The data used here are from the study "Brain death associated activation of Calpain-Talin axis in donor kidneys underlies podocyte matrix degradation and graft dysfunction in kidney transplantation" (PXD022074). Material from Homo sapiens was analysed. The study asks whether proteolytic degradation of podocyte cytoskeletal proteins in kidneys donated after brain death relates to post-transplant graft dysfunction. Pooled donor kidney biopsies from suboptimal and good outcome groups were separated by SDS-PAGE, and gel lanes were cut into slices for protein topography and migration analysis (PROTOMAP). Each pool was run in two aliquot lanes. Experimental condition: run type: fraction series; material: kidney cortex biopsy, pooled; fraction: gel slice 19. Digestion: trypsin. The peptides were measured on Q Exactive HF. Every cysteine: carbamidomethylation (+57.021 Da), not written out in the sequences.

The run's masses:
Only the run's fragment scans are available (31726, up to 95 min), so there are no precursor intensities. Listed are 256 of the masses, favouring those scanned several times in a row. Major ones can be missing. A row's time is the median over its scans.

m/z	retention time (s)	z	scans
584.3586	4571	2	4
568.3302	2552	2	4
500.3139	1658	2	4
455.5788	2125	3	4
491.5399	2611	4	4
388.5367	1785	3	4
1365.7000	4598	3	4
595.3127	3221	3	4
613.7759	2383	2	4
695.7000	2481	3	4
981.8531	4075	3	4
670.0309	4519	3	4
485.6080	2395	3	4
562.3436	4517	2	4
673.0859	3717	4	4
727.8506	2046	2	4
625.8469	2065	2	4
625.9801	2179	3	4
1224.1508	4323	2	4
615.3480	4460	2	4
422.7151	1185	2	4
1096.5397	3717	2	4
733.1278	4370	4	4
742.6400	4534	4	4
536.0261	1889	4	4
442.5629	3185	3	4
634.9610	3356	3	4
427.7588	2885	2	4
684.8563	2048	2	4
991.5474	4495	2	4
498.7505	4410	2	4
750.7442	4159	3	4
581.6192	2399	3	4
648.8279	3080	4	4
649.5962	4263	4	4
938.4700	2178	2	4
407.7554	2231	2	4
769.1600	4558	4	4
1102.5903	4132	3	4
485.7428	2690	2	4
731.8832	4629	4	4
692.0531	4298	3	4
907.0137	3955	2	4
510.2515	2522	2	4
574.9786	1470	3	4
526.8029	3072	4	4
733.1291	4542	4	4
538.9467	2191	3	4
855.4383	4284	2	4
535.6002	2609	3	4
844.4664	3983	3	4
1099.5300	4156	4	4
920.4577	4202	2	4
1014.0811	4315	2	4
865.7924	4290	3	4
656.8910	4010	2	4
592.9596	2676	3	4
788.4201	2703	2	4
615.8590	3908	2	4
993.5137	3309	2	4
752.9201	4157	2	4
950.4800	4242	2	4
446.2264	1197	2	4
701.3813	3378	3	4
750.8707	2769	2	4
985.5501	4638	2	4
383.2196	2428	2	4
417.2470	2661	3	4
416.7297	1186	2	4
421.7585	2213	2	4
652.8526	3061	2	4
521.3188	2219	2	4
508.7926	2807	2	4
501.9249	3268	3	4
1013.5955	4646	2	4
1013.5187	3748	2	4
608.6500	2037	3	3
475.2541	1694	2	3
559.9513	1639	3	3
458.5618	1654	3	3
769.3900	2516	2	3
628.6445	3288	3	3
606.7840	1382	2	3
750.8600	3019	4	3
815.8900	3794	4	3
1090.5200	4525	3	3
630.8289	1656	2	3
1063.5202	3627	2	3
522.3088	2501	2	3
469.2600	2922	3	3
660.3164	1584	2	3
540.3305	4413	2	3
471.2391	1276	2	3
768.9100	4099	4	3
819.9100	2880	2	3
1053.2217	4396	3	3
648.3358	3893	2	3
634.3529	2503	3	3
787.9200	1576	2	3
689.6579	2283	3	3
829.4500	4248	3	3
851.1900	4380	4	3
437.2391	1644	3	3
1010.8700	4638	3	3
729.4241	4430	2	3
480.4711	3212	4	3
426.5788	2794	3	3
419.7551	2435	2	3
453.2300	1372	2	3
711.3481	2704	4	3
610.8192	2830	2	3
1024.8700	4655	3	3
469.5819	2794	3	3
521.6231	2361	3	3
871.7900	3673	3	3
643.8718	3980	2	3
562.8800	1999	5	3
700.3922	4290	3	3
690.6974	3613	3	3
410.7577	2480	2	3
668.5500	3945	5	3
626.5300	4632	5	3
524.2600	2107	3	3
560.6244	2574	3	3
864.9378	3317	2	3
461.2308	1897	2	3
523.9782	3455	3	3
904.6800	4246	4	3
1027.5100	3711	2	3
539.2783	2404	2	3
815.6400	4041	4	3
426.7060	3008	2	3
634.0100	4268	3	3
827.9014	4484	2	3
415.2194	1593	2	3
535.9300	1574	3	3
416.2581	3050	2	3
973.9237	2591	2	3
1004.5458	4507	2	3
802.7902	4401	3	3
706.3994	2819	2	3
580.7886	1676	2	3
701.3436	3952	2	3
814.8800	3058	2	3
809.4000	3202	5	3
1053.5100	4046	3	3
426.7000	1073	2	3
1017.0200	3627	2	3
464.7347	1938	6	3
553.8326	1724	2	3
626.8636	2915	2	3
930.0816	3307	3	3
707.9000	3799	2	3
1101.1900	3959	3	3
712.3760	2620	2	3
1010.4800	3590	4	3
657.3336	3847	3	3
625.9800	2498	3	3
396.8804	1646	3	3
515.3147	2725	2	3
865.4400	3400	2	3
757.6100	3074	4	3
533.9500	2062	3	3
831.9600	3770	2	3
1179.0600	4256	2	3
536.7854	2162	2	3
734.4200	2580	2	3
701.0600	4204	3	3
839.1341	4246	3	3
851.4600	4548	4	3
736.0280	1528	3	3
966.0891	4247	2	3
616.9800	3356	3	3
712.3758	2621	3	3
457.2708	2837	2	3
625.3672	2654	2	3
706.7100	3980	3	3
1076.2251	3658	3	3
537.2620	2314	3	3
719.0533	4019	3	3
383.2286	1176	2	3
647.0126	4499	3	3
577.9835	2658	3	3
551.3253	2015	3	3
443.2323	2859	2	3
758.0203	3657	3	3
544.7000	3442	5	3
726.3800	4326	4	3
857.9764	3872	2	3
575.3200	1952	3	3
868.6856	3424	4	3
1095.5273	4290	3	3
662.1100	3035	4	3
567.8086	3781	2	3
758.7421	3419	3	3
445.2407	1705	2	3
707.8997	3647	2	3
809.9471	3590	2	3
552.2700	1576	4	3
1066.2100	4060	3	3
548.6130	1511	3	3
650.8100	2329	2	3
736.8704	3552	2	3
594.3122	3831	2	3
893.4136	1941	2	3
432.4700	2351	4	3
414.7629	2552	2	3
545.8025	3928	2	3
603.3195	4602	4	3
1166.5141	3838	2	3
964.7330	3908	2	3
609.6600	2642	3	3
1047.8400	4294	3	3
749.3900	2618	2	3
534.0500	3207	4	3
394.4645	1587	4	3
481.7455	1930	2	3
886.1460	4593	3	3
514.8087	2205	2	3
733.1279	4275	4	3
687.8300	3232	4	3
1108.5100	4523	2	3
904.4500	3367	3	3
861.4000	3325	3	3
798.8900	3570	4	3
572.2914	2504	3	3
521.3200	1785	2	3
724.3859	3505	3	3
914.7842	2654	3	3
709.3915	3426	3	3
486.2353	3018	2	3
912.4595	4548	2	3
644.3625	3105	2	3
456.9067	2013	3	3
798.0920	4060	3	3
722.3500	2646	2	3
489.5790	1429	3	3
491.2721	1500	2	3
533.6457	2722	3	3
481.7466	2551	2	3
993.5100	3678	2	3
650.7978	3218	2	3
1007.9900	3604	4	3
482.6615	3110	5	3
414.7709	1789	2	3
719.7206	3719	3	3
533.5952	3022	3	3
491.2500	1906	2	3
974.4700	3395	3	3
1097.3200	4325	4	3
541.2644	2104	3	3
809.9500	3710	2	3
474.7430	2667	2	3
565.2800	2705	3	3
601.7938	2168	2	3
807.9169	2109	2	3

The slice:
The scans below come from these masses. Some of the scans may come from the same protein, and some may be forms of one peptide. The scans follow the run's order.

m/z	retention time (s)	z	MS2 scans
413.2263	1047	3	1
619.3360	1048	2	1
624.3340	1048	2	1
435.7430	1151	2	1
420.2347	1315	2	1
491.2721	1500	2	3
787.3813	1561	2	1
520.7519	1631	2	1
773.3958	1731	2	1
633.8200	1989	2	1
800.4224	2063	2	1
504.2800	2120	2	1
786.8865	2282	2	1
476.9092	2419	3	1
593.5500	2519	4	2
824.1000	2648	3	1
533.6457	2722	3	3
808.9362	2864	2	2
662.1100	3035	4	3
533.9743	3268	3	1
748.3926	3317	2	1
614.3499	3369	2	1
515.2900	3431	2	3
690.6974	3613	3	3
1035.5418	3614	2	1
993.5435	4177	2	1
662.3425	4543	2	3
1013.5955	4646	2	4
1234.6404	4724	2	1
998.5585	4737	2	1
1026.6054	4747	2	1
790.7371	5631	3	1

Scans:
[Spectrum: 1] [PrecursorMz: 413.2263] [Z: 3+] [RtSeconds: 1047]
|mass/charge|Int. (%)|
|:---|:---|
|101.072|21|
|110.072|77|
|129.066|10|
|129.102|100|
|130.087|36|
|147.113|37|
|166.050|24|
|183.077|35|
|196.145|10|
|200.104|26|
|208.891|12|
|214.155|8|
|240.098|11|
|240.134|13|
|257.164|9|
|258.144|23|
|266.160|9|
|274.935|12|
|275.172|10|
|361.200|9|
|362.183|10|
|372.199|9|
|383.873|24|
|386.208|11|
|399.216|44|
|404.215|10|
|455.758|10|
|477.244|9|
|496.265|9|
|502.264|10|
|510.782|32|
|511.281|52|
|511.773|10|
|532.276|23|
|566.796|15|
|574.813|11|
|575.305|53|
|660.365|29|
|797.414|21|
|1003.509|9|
Peak assignments:
- 147.113: y1 +K
- 275.172: y2 +Q
- 532.276: y4 +EQ
- 660.365: y5 +K
- 797.414: y6 +H
- 399.216: y6(2+)
- 455.758: y7(2+) +L
- 200.104: b2 +AQ
- 129.102: y1-H2O
- 130.087: y1-NH3
- 258.144: y2-NH3
- 386.208: y3-NH3
- 510.782: y8-H2O(2+)
- 511.281: y8-NH3(2+)
- 574.813: y9-H2O(2+)
- 575.305: y9-NH3(2+)
- 183.077: b2-NH3
- 266.160: HK internal
- 101.072: imm Q
- 110.072: imm H
Likeliest peptide: AQQLHKEQQK [0.99]

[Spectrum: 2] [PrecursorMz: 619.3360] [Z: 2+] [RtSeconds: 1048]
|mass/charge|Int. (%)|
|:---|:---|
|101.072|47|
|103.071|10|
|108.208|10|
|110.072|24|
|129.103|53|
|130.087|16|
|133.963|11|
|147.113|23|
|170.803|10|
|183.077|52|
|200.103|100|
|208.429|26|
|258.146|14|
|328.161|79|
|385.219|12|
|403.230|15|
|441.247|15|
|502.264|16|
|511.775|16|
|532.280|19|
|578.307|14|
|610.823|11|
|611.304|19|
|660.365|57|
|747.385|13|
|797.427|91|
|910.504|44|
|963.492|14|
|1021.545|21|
Same neutral mass as scan 1, at another charge and at about the same time. Shared peaks include that scan's b2, y1, y4, y5 and y6.
Peak assignments:
- 147.113: y1 +K
- 403.230: y3 +QQ
- 532.280: y4 +E
- 660.365: y5 +K
- 797.427: y6 +H
- 910.504: y7 +L
- 200.103: b2 +AQ
- 328.161: b3 +Q
- 441.247: b4 +L
- 578.307: b5 +H
- 963.492: b8 +KEQ
- 129.103: y1-H2O
- 130.087: y1-NH3
- 258.146: y2-NH3
- 385.219: y3-H2O
- 1021.545: y8-NH3
- 183.077: b2-NH3
- 610.823: parent-NH3(2+)
- 101.072: imm Q
- 110.072: imm H
Likeliest peptide: AQQLHKEQQK [0.99]

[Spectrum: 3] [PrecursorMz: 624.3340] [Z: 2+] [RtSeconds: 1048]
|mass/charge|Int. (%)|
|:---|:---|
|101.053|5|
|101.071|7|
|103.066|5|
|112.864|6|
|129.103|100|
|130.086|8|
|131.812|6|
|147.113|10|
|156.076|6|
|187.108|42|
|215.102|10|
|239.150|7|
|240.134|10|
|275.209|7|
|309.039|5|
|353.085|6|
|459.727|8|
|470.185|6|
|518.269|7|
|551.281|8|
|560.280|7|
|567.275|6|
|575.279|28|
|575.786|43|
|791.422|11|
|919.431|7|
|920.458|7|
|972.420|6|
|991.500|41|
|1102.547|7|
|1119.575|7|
Peak assignments:
- 147.113: y1 +K
- 275.209: y2 +K
- 791.422: y8
- 920.458: y9 +E
- 991.500: y10 +A
- 1119.575: y11 +Q
- 560.280: y11(2+)
- 551.281: b11(2+)
- 129.103: y1-H2O
- 130.086: y1-NH3
- 1102.547: y11-NH3
- 239.150: b2-H2O
- 240.134: b2-NH3
- 101.071: imm Q
Likeliest peptide: KQAESASEAAKK [0.99]

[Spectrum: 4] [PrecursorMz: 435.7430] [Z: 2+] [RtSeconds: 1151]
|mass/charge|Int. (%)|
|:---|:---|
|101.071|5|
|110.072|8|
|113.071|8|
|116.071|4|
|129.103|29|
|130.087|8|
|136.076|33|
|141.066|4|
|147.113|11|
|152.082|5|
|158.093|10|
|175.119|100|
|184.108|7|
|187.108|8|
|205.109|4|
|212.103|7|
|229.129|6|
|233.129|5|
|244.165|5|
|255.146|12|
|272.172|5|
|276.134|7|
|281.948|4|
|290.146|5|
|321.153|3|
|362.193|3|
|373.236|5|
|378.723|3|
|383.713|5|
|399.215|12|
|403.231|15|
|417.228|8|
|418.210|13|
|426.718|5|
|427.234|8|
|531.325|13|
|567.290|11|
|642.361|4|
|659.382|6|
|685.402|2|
Peak assignments:
- 175.119: y1 +R
- 290.146: y2 +D
- 403.231: y3 +I
- 531.325: y4 +K
- 659.382: y5 +Q
- 141.066: b1 +[+26.0157]-N
- 212.103: b2 +A
- 158.093: y1-NH3
- 642.361: y5-NH3
- 113.071: a1
- 184.108: a2
- 427.234: parent-NH3(2+)
- 101.071: imm Q
Likeliest peptide: [+26.0157]-NAQKIDR [0.85]

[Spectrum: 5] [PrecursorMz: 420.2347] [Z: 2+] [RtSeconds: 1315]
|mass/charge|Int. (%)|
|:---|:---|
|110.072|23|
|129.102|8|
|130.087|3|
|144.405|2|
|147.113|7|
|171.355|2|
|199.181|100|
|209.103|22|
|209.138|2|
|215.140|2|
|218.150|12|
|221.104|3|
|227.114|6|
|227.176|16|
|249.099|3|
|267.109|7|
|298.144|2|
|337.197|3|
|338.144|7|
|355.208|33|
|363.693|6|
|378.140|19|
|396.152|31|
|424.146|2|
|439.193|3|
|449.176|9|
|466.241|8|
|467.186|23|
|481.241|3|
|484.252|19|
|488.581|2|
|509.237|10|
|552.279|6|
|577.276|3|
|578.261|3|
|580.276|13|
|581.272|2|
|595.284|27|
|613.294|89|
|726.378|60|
Peak assignments:
- 147.113: y1 +K
- 218.150: y2 +A
- 355.208: y3 +H
- 484.252: y4 +E
- 613.294: y5 +E
- 726.378: y6 +L
- 363.693: y6(2+)
- 227.176: b2 +LL
- 129.102: y1-H2O
- 130.087: y1-NH3
- 337.197: y3-H2O
- 466.241: y4-H2O
- 595.284: y5-H2O
- 298.144: y5-H2O(2+)
- 199.181: a2
- 209.103: HA internal
- 249.099: EH-H2O internal
- 267.109: EH internal
- 338.144: EHA internal
- 378.140: EEH-H2O internal
- 396.152: EEH internal
- 467.186: EEHA internal
- 509.237: LEEH internal
- 110.072: imm H
Likeliest peptide: LLEEHAK [0.99]

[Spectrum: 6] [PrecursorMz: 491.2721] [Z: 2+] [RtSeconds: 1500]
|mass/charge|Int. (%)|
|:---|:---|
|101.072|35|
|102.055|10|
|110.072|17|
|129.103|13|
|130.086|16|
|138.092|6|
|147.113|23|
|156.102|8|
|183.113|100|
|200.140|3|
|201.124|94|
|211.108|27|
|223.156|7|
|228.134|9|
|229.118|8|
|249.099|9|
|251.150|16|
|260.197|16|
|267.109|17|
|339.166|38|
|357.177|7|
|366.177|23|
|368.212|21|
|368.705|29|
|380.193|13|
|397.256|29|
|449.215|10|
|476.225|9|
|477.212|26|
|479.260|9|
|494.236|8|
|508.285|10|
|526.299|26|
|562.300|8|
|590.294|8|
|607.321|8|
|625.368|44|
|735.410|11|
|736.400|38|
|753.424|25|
Peak assignments:
- 147.113: y1 +K
- 260.197: y2 +I
- 397.256: y3 +H
- 526.299: y4 +E
- 625.368: y5 +V
- 753.424: y6 +Q
- 229.118: b2 +EV
- 357.177: b3 +Q
- 129.103: y1-H2O
- 130.086: y1-NH3
- 508.285: y4-H2O
- 735.410: y6-H2O
- 736.400: y6-NH3
- 368.212: y6-H2O(2+)
- 368.705: y6-NH3(2+)
- 211.108: b2-H2O
- 339.166: b3-H2O
- 102.055: a1
- 201.124: a2
- 200.140: VQ-CO internal
- 223.156: HI-CO internal
- 228.134: VQ internal
- 249.099: EH-H2O internal
- 251.150: HI internal
- 267.109: EH internal
- 366.177: VEH internal
- 380.193: EHI internal
- 479.260: VEHI internal
- 494.236: QVEH internal
- 101.072: imm Q
- 110.072: imm H
Likeliest peptide: EVQVEHIK [0.99]

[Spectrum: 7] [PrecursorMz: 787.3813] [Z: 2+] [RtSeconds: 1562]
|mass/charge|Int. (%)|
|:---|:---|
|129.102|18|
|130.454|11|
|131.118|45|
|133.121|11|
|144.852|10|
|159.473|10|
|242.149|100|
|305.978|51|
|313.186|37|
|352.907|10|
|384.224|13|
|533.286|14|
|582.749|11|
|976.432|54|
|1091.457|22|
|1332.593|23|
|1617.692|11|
Peak assignments: no ion series assigned
Likeliest peptide: not identified

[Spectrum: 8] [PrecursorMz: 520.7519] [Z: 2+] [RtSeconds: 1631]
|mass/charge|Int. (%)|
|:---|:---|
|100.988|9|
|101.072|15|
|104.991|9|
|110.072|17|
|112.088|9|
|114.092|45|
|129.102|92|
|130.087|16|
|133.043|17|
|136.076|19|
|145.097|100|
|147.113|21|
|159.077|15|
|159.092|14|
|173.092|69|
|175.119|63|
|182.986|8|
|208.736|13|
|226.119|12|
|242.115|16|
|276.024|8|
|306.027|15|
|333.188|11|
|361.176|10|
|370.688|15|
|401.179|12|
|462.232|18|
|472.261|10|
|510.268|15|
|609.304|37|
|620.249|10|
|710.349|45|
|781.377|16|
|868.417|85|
Peak assignments:
- 175.119: y1 +R
- 333.188: y3 +SA
- 462.232: y4 +E
- 609.304: y5 +F
- 710.349: y6 +T
- 781.377: y7 +A
- 868.417: y8 +S
- 173.092: b2 +TA
- 242.115: b3-H2O
- 145.097: a2
- 159.077: AS internal
- 112.088: imm R-NH3
Likeliest peptide: TASATFESAR [0.99]

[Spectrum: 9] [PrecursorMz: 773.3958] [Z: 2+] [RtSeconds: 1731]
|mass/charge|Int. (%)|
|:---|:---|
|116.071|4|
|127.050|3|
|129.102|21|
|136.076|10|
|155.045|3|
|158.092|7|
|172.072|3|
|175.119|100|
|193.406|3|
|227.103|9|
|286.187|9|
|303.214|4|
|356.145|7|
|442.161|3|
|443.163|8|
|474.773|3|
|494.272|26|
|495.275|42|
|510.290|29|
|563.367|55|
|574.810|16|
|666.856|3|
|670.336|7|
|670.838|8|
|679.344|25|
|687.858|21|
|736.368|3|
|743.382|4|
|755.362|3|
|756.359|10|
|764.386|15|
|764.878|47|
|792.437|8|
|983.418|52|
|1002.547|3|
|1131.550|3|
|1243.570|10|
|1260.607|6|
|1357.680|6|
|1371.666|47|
Peak assignments:
- 175.119: y1 +R
- 303.214: y2 +K
- 563.367: y4 +FL
- 792.437: y6 +ND
- 474.773: y7(2+) +R
- 510.290: y8(2+) +A
- 574.810: y9(2+) +E
- 687.858: y11(2+) +PE
- 172.072: b2 +GN
- 983.418: b9
- 1243.570: b11 +FL
- 1371.666: b12 +K
- 158.092: y1-NH3
- 286.187: y2-NH3
- 1002.547: y8-NH3
- 1357.680: y11-NH3
- 679.344: y11-NH3(2+)
- 736.368: y12-NH3(2+)
- 155.045: b2-NH3
- 764.386: parent-H2O(2+)
- 764.878: parent-NH3(2+)
- 227.103: PE internal
- 356.145: PEE internal
Likeliest peptide: GNPEEARNDFLKR [0.99]

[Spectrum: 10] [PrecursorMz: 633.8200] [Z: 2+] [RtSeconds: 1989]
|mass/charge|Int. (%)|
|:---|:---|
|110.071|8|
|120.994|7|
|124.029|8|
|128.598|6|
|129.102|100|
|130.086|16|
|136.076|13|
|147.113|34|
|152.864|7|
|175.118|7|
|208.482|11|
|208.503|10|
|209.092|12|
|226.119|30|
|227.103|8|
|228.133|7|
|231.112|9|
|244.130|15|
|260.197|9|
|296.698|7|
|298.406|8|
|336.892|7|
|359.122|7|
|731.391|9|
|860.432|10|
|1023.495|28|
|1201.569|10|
Peak assignments:
- 147.113: y1 +K
- 260.197: y2 +I
- 731.391: y6
- 860.432: y7 +E
- 1023.495: y8 +Y
- 244.130: b2 +DK
- 129.102: y1-H2O
- 130.086: y1-NH3
- 226.119: b2-H2O
- 227.103: b2-NH3
- 359.122: NED internal
- 136.076: imm Y
Likeliest peptide: DKYENEDLIK [0.90]

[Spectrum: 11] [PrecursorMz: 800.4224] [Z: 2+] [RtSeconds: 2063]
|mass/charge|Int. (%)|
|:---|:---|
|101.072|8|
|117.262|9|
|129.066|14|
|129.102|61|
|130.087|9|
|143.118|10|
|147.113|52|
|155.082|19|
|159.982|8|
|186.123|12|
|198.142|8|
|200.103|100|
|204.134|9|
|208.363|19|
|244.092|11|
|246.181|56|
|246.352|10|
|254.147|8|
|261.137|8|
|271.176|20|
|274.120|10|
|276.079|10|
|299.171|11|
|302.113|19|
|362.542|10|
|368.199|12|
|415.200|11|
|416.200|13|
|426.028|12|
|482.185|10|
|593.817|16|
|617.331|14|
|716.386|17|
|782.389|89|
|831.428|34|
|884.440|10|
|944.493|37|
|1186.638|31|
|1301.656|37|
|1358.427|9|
Peak assignments:
- 147.113: y1 +K
- 246.181: y2 +V
- 617.331: y6
- 716.386: y7 +V
- 831.428: y8 +D
- 944.493: y9 +L
- 1186.638: y12 +GGK
- 593.817: y12(2+)
- 1301.656: y13 +D
- 129.066: b2 +GA
- 200.103: b3 +A
- 299.171: b4 +V
- 884.440: b10
- 129.102: y1-H2O
- 130.087: y1-NH3
- 101.072: a2
- 271.176: a4
- 186.123: GK internal
Likeliest peptide: GAAVDGGKLDVGNAEVK [0.99]

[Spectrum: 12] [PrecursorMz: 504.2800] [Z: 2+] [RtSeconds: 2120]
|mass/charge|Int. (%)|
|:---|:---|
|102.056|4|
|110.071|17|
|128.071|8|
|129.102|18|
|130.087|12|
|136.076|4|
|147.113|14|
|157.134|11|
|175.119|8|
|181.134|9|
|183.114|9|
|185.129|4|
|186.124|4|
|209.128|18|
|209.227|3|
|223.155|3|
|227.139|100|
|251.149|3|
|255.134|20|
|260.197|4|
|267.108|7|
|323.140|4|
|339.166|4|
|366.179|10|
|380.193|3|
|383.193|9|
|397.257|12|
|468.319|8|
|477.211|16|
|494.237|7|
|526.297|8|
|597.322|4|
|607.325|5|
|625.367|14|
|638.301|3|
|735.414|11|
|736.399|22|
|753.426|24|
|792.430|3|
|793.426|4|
Relative to scan 6, this peptide measures about 26.02 Da heavier. Recurring here: scan 6's y1, y2, y3, y4, y5 and y6. Shifted by that mass: scan 6's b2 to 255.134, b3 to 383.193.
Peak assignments:
- 147.113: y1 +K
- 260.197: y2 +I
- 397.257: y3 +H
- 526.297: y4 +E
- 625.367: y5 +V
- 753.426: y6 +Q
- 255.134: b2 +[+26.0157]-EV
- 383.193: b3 +Q
- 129.102: y1-H2O
- 130.087: y1-NH3
- 735.414: y6-H2O
- 736.399: y6-NH3
- 128.071: a1
- 227.139: a2
- 223.155: HI-CO internal
- 251.149: HI internal
- 267.108: EH internal
- 366.179: VEH internal
- 380.193: EHI internal
- 494.237: QVEH internal
- 102.056: imm E
- 110.071: imm H
Likeliest peptide: [+26.0157]-EVQVEHIK [0.90]

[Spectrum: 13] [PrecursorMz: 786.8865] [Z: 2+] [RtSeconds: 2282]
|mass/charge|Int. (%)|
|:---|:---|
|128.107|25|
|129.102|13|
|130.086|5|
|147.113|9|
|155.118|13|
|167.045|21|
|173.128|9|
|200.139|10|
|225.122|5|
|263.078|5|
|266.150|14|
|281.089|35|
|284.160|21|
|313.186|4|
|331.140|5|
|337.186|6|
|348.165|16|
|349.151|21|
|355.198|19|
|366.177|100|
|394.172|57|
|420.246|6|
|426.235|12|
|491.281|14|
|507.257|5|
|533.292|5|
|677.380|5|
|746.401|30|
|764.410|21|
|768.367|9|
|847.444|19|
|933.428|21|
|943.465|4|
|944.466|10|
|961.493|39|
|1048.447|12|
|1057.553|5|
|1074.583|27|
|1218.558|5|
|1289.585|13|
Peak assignments:
- 533.292: y4
- 933.428: y8
- 1048.447: y9 +D
- 1218.558: y11 +AV
- 1289.585: y12 +A
- 284.160: b2 +[+42.0106]-LQ
- 355.198: b3 +A
- 426.235: b4 +A
- 266.150: b2-H2O
- 337.186: b3-H2O
- 128.107: a1
Likeliest peptide: [+42.0106]-LQAAVDGPMDKKEE [0.35]

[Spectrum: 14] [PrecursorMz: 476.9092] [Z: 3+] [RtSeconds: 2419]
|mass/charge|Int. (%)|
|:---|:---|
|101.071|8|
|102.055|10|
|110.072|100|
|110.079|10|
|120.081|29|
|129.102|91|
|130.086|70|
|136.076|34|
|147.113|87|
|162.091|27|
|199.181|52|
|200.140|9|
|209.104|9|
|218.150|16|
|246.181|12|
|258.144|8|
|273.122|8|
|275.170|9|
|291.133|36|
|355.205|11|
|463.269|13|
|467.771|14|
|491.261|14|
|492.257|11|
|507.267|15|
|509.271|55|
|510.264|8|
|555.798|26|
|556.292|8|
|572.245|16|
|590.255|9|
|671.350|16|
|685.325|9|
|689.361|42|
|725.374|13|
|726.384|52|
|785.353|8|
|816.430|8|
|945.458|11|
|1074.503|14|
Compared with scan 5, this peptide measures about 589.25 Da heavier. The peaks in common include scan 5's y1, y2, y3 and y6. Shifted by that mass: that scan's b2 to 816.430 (b6 here).
Peak assignments:
- 147.113: y1 +K
- 218.150: y2 +A
- 355.205: y3 +H
- 726.384: y6 +LEE
- 555.798: y9(2+) +DRL
- 590.255: b4
- 816.430: b6 +LL
- 945.458: b7 +E
- 1074.503: b8 +E
- 129.102: y1-H2O
- 130.086: y1-NH3
- 200.140: y2-H2O
- 572.245: b4-H2O
- 685.325: b5-H2O
- 291.133: a2
- 209.104: HA internal
- 102.055: imm E
- 110.072: imm H
- 136.076: imm Y
Likeliest peptide: [+26.0157]-EYDRLLEEHAK [0.85]

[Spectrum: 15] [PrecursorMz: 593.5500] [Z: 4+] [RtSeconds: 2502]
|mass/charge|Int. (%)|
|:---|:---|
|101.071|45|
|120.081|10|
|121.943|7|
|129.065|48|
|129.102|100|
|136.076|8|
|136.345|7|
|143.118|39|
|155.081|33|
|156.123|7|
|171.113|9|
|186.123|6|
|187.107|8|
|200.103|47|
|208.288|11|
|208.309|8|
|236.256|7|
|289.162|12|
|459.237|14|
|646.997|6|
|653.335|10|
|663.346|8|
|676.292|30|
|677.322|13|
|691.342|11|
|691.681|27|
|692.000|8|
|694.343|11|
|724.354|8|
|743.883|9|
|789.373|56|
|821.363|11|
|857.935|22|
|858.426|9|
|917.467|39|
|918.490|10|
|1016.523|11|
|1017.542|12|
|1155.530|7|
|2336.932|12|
Peak assignments:
- 289.162: y2 +NR
- 676.292: y5 +EEE
- 789.373: y6 +L
- 917.467: y7 +K
- 459.237: y7(2+)
- 1016.523: y8 +V
- 694.343: y12(2+)
- 743.883: y13(2+) +V
- 857.935: y15(2+) +LD
- 691.342: y19(3+)
- 129.065: b2 +GA
- 200.103: b3 +A
- 101.071: a2
- 143.118: AV-CO internal
- 171.113: AV internal
- 186.123: GK internal
- 691.681: y19(3+) 13C
Likeliest peptide: GAAVDGGKLDVGNAEVKLEEENR with an M+1 precursor [0.70]

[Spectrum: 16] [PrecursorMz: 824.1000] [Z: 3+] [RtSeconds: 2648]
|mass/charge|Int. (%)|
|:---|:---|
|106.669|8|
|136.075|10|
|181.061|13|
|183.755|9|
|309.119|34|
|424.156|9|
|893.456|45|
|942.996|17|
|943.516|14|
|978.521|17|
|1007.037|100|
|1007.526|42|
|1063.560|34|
Peak assignments: no ion series assigned
Likeliest peptide: no peptide assigned

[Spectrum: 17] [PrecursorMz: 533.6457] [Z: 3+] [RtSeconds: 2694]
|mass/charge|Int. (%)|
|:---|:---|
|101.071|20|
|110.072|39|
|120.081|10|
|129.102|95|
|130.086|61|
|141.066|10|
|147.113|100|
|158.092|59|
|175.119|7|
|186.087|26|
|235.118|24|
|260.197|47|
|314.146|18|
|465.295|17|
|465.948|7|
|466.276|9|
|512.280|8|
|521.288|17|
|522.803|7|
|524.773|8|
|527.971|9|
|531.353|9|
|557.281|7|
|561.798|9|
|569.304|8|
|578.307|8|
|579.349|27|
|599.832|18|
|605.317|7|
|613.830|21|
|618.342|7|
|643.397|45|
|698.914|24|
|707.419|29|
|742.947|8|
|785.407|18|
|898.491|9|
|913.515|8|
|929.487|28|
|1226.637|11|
Peak assignments:
- 147.113: y1 +K
- 260.197: y2 +L
- 531.353: y5 +SAI
- 465.295: y8(2+) +REI
- 522.803: y9(2+) +D
- 579.349: y10(2+) +I
- 643.397: y11(2+) +K
- 707.419: y12(2+) +Q
- 742.947: y13(2+) +A
- 186.087: b2 +NA
- 314.146: b3 +Q
- 578.307: b10(2+)
- 1226.637: b11 +A
- 613.830: b11(2+)
- 129.102: y1-H2O
- 130.086: y1-NH3
- 698.914: y12-NH3(2+)
- 569.304: b10-H2O(2+)
- 605.317: b11-NH3(2+)
- 158.092: a2
- 527.971: parent-NH3(3+)
- 101.071: imm Q
Likeliest peptide: NAQKIDREISAILK [0.99]

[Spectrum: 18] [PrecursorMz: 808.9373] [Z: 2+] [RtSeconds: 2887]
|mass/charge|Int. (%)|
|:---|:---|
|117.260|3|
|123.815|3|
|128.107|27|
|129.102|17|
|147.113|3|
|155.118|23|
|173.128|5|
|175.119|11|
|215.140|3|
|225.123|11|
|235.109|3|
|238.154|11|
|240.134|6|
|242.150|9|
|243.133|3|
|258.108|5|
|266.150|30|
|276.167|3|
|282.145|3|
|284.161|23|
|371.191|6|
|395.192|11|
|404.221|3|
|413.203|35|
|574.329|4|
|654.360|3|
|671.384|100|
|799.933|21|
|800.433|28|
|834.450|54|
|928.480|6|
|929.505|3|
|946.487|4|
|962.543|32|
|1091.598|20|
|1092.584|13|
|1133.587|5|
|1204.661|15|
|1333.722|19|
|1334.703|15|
Peak assignments:
- 175.119: y1 +R
- 276.167: y2 +T
- 404.221: y3 +Q
- 574.329: y5 +GI
- 671.384: y6 +P
- 834.450: y7 +Y
- 962.543: y8 +K
- 1091.598: y9 +E
- 1204.661: y10 +L
- 1333.722: y11 +E
- 284.161: b2 +[+42.0106]-LQ
- 413.203: b3 +E
- 946.487: b7
- 654.360: y6-NH3
- 266.150: b2-H2O
- 395.192: b3-H2O
- 928.480: b7-H2O
- 128.107: a1
- 799.933: parent-H2O(2+)
- 800.433: parent-NH3(2+)
- 215.140: EL-CO internal
- 225.123: EL-H2O internal
- 242.150: IQ internal
- 243.133: EL internal
- 258.108: QE internal
- 371.191: QEL internal
Likeliest peptide: [+42.0106]-LQELEKYPGIQTR [0.85]

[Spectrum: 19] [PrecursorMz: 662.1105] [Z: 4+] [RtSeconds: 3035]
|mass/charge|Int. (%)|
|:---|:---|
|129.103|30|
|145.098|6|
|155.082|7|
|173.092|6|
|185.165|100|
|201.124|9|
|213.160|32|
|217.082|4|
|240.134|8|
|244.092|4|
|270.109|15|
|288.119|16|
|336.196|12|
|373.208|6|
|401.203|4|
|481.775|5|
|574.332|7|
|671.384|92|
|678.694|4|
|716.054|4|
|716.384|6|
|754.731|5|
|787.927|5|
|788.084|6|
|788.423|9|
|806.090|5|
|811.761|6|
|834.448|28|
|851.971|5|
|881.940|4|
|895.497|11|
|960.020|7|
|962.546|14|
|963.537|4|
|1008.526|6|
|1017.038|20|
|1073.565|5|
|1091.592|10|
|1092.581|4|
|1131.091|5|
Relative to scan 18, this peptide measures about 1028.55 Da heavier. Recurring here: scan 18's y5, y6, y7, y8 and y9.
Peak assignments:
- 574.332: y5
- 671.384: y6 +P
- 336.196: y6(2+)
- 834.448: y7 +Y
- 962.546: y8 +K
- 481.775: y8(2+)
- 1091.592: y9 +E
- 787.927: y13(2+)
- 851.971: y14(2+) +K
- 895.497: y15(2+) +S
- 960.020: y16(2+) +E
- 1017.038: y17(2+) +N
- 716.054: y18(3+) +I
- 1131.091: y19(2+) +D
- 788.084: y20(3+) +T
- 811.761: y21(3+) +A
- 213.160: b2 +VI
- 1008.526: y17-NH3(2+)
- 185.165: a2
- 145.098: AT-CO internal
- 155.082: PG internal
- 173.092: AT internal
- 217.082: TD internal
- 244.092: NE internal
- 270.109: ATD-H2O internal
- 288.119: ATD internal
- 401.203: IATD internal
- 716.384: y18(3+) 13C
- 788.423: y20(3+) 13C
Likeliest peptide: VIATDINESKLQELEKYPGIQTR [0.99]

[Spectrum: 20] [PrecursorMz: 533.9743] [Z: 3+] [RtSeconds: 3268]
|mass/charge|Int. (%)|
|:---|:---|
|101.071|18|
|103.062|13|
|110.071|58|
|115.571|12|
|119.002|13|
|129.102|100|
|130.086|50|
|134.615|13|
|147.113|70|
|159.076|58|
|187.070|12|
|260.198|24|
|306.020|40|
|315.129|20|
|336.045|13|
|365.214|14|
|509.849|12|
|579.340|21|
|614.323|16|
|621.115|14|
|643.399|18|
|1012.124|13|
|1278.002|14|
Relative to scan 17, the neutral mass is about 0.99 Da heavier. The peaks in common include scan 17's y1, y2, y10(2+) and y11(2+). Moved by the same mass, divided by the ion's charge: that scan's b2 to 187.070, b3 to 315.129, b11(2+) to 614.323.
Peak assignments:
- 147.113: y1 +K
- 260.198: y2 +L
- 579.340: y10(2+)
- 643.399: y11(2+) +K
- 187.070: b2 +N[+0.9840]A
- 315.129: b3 +Q
- 614.323: b11(2+)
- 129.102: y1-H2O
- 130.086: y1-NH3
- 159.076: a2
- 101.071: imm Q
Likeliest peptide: N[+0.9840]AQKIDREISAILK [0.85]

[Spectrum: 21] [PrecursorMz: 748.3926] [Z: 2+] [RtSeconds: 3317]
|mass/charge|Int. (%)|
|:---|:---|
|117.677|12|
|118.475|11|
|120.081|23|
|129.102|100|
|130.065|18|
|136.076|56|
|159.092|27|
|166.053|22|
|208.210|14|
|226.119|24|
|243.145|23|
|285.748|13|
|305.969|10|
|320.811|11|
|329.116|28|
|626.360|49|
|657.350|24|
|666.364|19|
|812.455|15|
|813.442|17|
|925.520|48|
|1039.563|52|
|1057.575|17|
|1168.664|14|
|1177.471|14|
Peak assignments:
- 166.053: y1 +M[+15.9949]
- 329.116: y2 +Y
- 626.360: b5
- 925.520: b7 +WL
- 1039.563: b8 +N
- 657.350: b10-NH3(2+)
- 243.145: NK internal
- 136.076: imm Y
- 159.092: imm W
Likeliest peptide: RNLIEWLNKYM[+15.9949] [0.99]

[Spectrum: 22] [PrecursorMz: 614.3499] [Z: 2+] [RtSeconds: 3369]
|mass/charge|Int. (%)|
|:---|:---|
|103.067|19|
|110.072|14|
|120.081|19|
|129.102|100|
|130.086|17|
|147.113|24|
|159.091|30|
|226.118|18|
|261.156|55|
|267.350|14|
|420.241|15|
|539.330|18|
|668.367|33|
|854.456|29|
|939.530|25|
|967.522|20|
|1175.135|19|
Peak assignments:
- 147.113: y1 +K
- 261.156: y2 +N
- 539.330: b4
- 668.367: b5 +E
- 854.456: b6 +W
- 967.522: b7 +L
- 129.102: y1-H2O
- 130.086: y1-NH3
- 159.091: imm W
Likeliest peptide: [+42.0106]-RNLIEWLNK [0.65]

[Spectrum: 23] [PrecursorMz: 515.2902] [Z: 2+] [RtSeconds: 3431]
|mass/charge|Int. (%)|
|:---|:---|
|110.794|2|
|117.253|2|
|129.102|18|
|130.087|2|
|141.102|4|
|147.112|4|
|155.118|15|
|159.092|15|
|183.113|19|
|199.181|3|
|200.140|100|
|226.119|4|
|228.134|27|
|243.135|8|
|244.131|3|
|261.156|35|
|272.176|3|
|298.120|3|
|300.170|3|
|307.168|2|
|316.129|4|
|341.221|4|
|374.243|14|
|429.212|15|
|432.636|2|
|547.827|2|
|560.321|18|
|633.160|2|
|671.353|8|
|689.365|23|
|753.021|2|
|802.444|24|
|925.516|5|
Peak assignments:
- 147.112: y1 +K
- 261.156: y2 +N
- 374.243: y3 +L
- 560.321: y4 +W
- 689.365: y5 +E
- 802.444: y6 +I
- 228.134: b2 +NL
- 341.221: b3 +I
- 129.102: y1-H2O
- 130.087: y1-NH3
- 244.131: y2-NH3
- 671.353: y5-H2O
- 200.140: a2
- 243.135: IE internal
- 272.176: WL-CO internal
- 298.120: EW-H2O internal
- 300.170: WL internal
- 316.129: EW internal
- 429.212: IEW internal
- 159.092: imm W
Likeliest peptide: NLIEWLNK [0.99]

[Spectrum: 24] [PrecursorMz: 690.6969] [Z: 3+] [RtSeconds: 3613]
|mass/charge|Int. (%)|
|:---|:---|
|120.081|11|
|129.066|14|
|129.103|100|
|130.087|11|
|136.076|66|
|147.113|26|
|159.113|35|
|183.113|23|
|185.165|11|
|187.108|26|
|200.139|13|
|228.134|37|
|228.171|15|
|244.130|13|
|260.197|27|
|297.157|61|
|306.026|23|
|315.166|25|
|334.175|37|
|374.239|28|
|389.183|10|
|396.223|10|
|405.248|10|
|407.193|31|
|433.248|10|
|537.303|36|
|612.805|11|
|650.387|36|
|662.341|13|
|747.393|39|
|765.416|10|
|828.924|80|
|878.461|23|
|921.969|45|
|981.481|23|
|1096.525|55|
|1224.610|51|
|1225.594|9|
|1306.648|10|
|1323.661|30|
Peak assignments:
- 147.113: y1 +K
- 260.197: y2 +L
- 374.239: y3 +N
- 537.303: y4 +Y
- 650.387: y5 +I
- 765.416: y6 +D
- 981.481: y8 +SE
- 1096.525: y9 +D
- 1224.610: y10 +K
- 612.805: y10(2+)
- 1323.661: y11 +V
- 662.341: y11(2+)
- 828.924: y14(2+) +YGI
- 878.461: y15(2+) +V
- 921.969: y16(2+) +S
- 129.066: b2 +AG
- 228.134: b3 +V
- 315.166: b4 +S
- 747.393: b8
- 129.103: y1-H2O
- 130.087: y1-NH3
- 1306.648: y11-NH3
- 297.157: b4-H2O
- 396.223: b5-H2O
- 200.139: a3
- 159.113: VS-CO internal
- 187.108: VS internal
- 228.171: VK internal
- 244.130: KD internal
- 334.175: YGI internal
- 407.193: SVYG internal
- 136.076: imm Y
Likeliest peptide: AGVSVYGIVKDSEDIYNLK [0.99]

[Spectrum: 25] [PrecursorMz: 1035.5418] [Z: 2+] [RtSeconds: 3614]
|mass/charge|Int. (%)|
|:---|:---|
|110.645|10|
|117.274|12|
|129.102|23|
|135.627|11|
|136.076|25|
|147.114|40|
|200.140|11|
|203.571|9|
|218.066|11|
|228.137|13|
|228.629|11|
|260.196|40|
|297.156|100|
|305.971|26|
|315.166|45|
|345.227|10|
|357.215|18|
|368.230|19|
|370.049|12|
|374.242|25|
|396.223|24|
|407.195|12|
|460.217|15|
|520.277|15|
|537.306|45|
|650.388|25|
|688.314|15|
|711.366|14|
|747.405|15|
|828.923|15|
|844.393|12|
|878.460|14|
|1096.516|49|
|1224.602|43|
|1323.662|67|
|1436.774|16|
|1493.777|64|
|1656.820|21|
Same neutral mass as scan 24, in a different charge state and at about the same time. Shared peaks include that scan's y3, y4, y5, y9, y10, y11, y14(2+) and y15(2+).
Peak assignments:
- 147.114: y1 +K
- 260.196: y2 +L
- 374.242: y3 +N
- 537.306: y4 +Y
- 650.388: y5 +I
- 1096.516: y9
- 1224.602: y10 +K
- 1323.662: y11 +V
- 1436.774: y12 +I
- 1493.777: y13 +G
- 1656.820: y14 +Y
- 828.923: y14(2+)
- 878.460: y15(2+) +V
- 228.137: b3 +AGV
- 315.166: b4 +S
- 747.405: b8
- 129.102: y1-H2O
- 357.215: y3-NH3
- 520.277: y4-NH3
- 297.156: b4-H2O
- 396.223: b5-H2O
- 200.140: a3
- 407.195: SVYG internal
- 136.076: imm Y
Likeliest peptide: AGVSVYGIVKDSEDIYNLK [0.99]

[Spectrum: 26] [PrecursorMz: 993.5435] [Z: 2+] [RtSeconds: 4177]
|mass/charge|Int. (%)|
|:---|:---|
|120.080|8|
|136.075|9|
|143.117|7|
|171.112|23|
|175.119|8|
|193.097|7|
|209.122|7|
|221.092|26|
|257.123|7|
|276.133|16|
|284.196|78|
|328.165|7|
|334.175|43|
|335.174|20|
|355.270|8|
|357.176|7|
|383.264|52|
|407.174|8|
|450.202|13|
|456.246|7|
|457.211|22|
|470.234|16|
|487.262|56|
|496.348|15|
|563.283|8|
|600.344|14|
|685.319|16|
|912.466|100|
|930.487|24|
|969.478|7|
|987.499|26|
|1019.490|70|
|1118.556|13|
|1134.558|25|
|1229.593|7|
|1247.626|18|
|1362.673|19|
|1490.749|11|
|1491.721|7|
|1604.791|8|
Peak assignments:
- 175.119: y1 +R
- 487.262: y4 +PNT
- 600.344: y5 +L
- 987.499: y8 +GW[+15.9949]Q
- 1134.558: y9 +F
- 1362.673: y11 +DI
- 1490.749: y12 +Q
- 171.112: b2 +AV
- 284.196: b3 +I
- 383.264: b4 +V
- 496.348: b5 +I
- 470.234: y4-NH3
- 912.466: y7-H2O
- 143.117: a2
- 355.270: a4
- 357.176: IQD internal
- 456.246: VIQD internal
- 120.080: imm F
Likeliest peptide: AVIVIQDIFGW[+15.9949]QLPNTR [0.75]

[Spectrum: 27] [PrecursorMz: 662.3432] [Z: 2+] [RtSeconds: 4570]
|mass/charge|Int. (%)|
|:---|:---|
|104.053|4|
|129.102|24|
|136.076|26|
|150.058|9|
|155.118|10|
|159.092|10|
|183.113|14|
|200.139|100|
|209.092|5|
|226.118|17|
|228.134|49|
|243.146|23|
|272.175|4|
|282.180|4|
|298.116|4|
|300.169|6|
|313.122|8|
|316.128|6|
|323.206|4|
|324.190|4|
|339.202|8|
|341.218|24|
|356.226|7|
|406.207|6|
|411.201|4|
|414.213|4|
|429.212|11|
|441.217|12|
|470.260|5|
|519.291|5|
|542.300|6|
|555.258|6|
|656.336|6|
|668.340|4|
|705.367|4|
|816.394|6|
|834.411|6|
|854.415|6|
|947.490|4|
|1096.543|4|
Compared with scan 23, this peptide measures about 294.11 Da heavier. Shared peaks include that scan's b2 and b3. Moved by the same mass: that scan's y1 to 441.217 (y3 here), y2 to 555.258 (y4 here), y3 to 668.340 (y5 here), y4 to 854.415 (y6 here), y6 to 1096.543 (y8 here).
Peak assignments:
- 150.058: y1 +M
- 313.122: y2 +Y
- 441.217: y3 +K
- 555.258: y4 +N
- 668.340: y5 +L
- 854.415: y6 +W
- 1096.543: y8 +IE
- 228.134: b2 +NL
- 341.218: b3 +I
- 470.260: b4 +E
- 656.336: b5 +W
- 323.206: b3-H2O
- 324.190: b3-NH3
- 200.139: a2
- 243.146: NK internal
- 272.175: WL-CO internal
- 298.116: EW-H2O internal
- 300.169: WL internal
- 316.128: EW internal
- 356.226: LNK internal
- 406.207: NKY internal
- 411.201: IEW-H2O internal
- 414.213: WLN internal
- 429.212: IEW internal
- 519.291: LNKY internal
- 542.300: LIEW internal
- 104.053: imm M
- 136.076: imm Y
- 159.092: imm W
Likeliest peptide: NLIEWLNKYM [0.99]

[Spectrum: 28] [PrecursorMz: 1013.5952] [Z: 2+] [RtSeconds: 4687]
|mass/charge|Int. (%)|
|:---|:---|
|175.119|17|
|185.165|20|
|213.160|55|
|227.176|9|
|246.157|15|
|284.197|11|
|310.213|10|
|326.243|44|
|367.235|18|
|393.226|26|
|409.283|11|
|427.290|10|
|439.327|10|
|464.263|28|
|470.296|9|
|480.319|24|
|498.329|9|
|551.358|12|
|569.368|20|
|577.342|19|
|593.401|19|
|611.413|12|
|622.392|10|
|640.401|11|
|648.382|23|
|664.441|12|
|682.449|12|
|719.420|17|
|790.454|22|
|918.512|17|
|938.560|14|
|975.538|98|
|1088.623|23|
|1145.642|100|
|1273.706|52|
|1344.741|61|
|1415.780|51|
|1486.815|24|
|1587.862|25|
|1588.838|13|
Peak assignments:
- 175.119: y1 +R
- 246.157: y2 +A
- 393.226: y3 +F
- 464.263: y4 +A
- 577.342: y5 +L
- 648.382: y6 +A
- 719.420: y7 +A
- 790.454: y8 +A
- 918.512: y9 +Q
- 975.538: y10 +G
- 1088.623: y11 +I
- 1145.642: y12 +G
- 1273.706: y13 +Q
- 1344.741: y14 +A
- 1415.780: y15 +A
- 1486.815: y16 +A
- 1587.862: y17 +T
- 213.160: b2 +VI
- 326.243: b3 +I
- 439.327: b4 +L
- 611.413: b6 +TA
- 682.449: b7 +A
- 938.560: b10 +AQG
- 593.401: b6-H2O
- 664.441: b7-H2O
- 185.165: a2
- 227.176: II internal
Likeliest peptide: VIILTAAAQGIGQAAALAFAR [0.99]

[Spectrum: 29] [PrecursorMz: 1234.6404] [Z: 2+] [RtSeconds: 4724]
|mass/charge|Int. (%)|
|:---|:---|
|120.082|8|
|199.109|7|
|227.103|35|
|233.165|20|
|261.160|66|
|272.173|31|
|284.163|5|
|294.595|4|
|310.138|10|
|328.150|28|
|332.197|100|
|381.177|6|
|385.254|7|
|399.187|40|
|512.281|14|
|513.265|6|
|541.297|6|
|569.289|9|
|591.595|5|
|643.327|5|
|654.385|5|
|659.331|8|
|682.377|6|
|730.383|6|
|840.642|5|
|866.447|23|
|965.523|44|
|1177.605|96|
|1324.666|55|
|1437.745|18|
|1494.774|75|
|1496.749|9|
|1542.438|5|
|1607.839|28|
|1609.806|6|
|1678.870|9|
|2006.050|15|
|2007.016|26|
Peak assignments:
- 272.173: y2 +PR
- 385.254: y3 +L
- 866.447: y8
- 965.523: y9 +V
- 1177.605: y11 +PD
- 1324.666: y12 +F
- 1437.745: y13 +L
- 1494.774: y14 +G
- 1607.839: y15 +I
- 1678.870: y16 +A
- 2006.050: y19 +PET
- 261.160: b2 +LF
- 332.197: b3 +A
- 233.165: a2
- 199.109: PE-CO internal
- 227.103: PE internal
- 310.138: PET-H2O internal
- 328.150: PET internal
- 399.187: PETA internal
- 569.289: PETAIG internal
- 120.082: imm F
Likeliest peptide: LFAMPETAIGLFPDVGGGYFLPR [0.99]

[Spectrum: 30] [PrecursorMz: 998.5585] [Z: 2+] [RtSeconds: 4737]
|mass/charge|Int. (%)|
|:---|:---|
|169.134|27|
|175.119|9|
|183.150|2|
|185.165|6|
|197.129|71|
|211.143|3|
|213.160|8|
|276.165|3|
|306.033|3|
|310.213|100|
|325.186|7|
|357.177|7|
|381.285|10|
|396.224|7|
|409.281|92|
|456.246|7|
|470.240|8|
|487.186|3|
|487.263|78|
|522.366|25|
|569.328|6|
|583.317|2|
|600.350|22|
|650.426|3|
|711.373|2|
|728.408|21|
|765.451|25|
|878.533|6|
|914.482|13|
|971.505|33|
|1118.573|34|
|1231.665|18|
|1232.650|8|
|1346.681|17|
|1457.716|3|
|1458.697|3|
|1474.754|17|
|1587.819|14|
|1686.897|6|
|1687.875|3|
Peak assignments:
- 175.119: y1 +R
- 276.165: y2 +T
- 487.263: y4 +PN
- 600.350: y5 +L
- 728.408: y6 +Q
- 914.482: y7 +W
- 971.505: y8 +G
- 1118.573: y9 +F
- 1231.665: y10 +I
- 1346.681: y11 +D
- 1474.754: y12 +Q
- 1587.819: y13 +I
- 1686.897: y14 +V
- 197.129: b2 +[+26.0157]-AV
- 310.213: b3 +I
- 409.281: b4 +V
- 522.366: b5 +I
- 650.426: b6 +Q
- 765.451: b7 +D
- 878.533: b8 +I
- 470.240: y4-NH3
- 583.317: y5-NH3
- 711.373: y6-NH3
- 1457.716: y12-NH3
- 169.134: a2
- 381.285: a4
- 183.150: LP-CO internal
- 185.165: VI-CO internal
- 211.143: LP internal
- 213.160: VI internal
- 325.186: LPN internal
- 357.177: IQD internal
- 456.246: VIQD internal
Likeliest peptide: [+26.0157]-AVIVIQDIFGWQLPNTR [0.90]

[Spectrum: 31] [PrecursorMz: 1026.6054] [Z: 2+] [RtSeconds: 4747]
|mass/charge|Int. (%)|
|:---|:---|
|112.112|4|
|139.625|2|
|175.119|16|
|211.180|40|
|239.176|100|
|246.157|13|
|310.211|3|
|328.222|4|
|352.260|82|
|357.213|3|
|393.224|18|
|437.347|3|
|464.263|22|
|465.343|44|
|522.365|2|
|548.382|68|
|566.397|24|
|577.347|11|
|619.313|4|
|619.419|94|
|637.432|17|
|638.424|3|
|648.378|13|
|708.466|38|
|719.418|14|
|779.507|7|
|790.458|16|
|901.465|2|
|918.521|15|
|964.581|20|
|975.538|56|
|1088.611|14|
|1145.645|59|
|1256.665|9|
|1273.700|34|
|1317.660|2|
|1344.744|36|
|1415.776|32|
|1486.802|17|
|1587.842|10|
Compared with scan 28, the neutral mass is about 26.02 Da heavier. Shared peaks include scan 28's y10, y11, y12, y13, y14, y15, y16 and y17. Shifted by that mass: that scan's b2 to 239.176, b3 to 352.260, b4 to 465.343, b6 to 637.432, b7 to 708.466.
Peak assignments:
- 175.119: y1 +R
- 246.157: y2 +A
- 393.224: y3 +F
- 464.263: y4 +A
- 577.347: y5 +L
- 648.378: y6 +A
- 719.418: y7 +A
- 790.458: y8 +A
- 918.521: y9 +Q
- 975.538: y10 +G
- 1088.611: y11 +I
- 1145.645: y12 +G
- 1273.700: y13 +Q
- 1344.744: y14 +A
- 1415.776: y15 +A
- 1486.802: y16 +A
- 1587.842: y17 +T
- 239.176: b2 +[+26.0157]-VI
- 352.260: b3 +I
- 465.343: b4 +L
- 566.397: b5 +T
- 637.432: b6 +A
- 708.466: b7 +A
- 779.507: b8 +A
- 964.581: b10 +QG
- 1256.665: y13-NH3
- 548.382: b5-H2O
- 619.419: b6-H2O
- 211.180: a2
- 437.347: a4
- 310.211: ILT-H2O internal
- 328.222: ILT internal
- 357.213: LTAA internal
Likeliest peptide: [+26.0157]-VIILTAAAQGIGQAAALAFAR [0.90]

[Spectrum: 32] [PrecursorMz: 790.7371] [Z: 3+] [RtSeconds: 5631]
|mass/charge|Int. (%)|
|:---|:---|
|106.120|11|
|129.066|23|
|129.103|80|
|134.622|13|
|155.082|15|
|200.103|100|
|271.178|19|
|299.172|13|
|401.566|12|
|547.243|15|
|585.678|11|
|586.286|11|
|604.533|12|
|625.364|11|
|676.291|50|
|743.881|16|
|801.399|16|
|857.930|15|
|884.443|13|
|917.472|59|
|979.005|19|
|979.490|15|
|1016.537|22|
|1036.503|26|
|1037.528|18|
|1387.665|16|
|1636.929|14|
Relative to scan 11, the neutral mass is about 770.36 Da heavier. The peaks in common include that scan's b2, b3, b4 and b10. Shifted by that mass, divided by the ion's charge: scan 11's y1 to 917.472 (y7 here), y2 to 1016.537 (y8 here), y6 to 1387.665 (y12 here), y12(2+) to 979.005 (y18(2+) here).
Peak assignments:
- 547.243: y4
- 676.291: y5 +E
- 917.472: y7 +KL
- 1016.537: y8 +V
- 1387.665: y12
- 743.881: y13(2+) +V
- 801.399: y14(2+) +D
- 857.930: y15(2+) +L
- 979.005: y18(2+) +GGK
- 1036.503: y19(2+) +D
- 129.066: b2 +GA
- 200.103: b3 +A
- 299.172: b4 +V
- 884.443: b10
- 271.178: a4
Likeliest peptide: GAAVDGGKLDVGNAEVKLEEENR [0.99]

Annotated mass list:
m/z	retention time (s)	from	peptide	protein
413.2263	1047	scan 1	AQQLHKEQQK	COA7
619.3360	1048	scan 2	AQQLHKEQQK	COA7
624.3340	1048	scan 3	KQAESASEAAKK	BCAP31
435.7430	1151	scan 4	[+26.0157]-NAQKIDR	CMBL
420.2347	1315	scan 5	LLEEHAK	BCAP31
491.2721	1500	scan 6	EVQVEHIK	CMBL
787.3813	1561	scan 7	unlabelled	-
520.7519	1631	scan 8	TASATFESAR	SLC39A11
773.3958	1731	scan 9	GNPEEARNDFLKR	BDH2
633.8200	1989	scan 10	DKYENEDLIK	-
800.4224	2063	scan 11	GAAVDGGKLDVGNAEVK	BCAP31
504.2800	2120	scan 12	[+26.0157]-EVQVEHIK	CMBL
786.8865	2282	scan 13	[+42.0106]-LQAAVDGPMDKKEE (only a guess)	BCAP31, if the peptide is right
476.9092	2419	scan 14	[+26.0157]-EYDRLLEEHAK	BCAP31
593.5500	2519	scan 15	GAAVDGGKLDVGNAEVKLEEENR with an M+1 precursor (uncertain)	BCAP31, if the peptide is right
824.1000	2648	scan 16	unlabelled	-
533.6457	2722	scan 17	NAQKIDREISAILK	CMBL
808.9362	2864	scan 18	[+42.0106]-LQELEKYPGIQTR	BDH2
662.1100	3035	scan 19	VIATDINESKLQELEKYPGIQTR	BDH2
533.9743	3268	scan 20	N[+0.9840]AQKIDREISAILK	CMBL
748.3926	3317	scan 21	RNLIEWLNKYM[+15.9949]	CMBL
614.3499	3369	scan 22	[+42.0106]-RNLIEWLNK (uncertain)	CMBL, if the peptide is right
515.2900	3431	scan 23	NLIEWLNK	CMBL
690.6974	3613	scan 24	AGVSVYGIVKDSEDIYNLK	CMBL
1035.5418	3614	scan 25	AGVSVYGIVKDSEDIYNLK	CMBL
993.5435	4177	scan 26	AVIVIQDIFGW[+15.9949]QLPNTR (uncertain)	CMBL, if the peptide is right
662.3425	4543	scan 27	NLIEWLNKYM	CMBL
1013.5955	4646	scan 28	VIILTAAAQGIGQAAALAFAR	BDH2
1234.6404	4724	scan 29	LFAMPETAIGLFPDVGGGYFLPR	HIBCH
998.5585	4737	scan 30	[+26.0157]-AVIVIQDIFGWQLPNTR	CMBL
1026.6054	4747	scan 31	[+26.0157]-VIILTAAAQGIGQAAALAFAR	BDH2
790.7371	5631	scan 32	GAAVDGGKLDVGNAEVKLEEENR	BCAP31

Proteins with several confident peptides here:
- Scans 3, 5, 11, 14 and 32: 5 peptides of B-cell receptor-associated protein 31 (BCAP31, P51572). These scans cover residues 138-149, 160-182 and 222-232 of its 246 residues. Scans 13 and 15 may belong here too.
- Scans 4, 6, 12, 17, 20, 21, 23, 24, 25, 27 and 30: 8 peptides of Carboxymethylenebutenolidase homolog (CMBL, Q96DG6). These scans cover residues 24-31, 44-60, 102-115, 150-168 and 235-245 of its 245 residues. Scans 22 and 26 may belong here too.
- Scans 9, 18, 19, 28 and 31: 4 peptides of Dehydrogenase/reductase SDR family member 6 (BDH2, Q9BUT1). These scans cover residues 8-28, 33-55 and 193-205 of its 245 residues.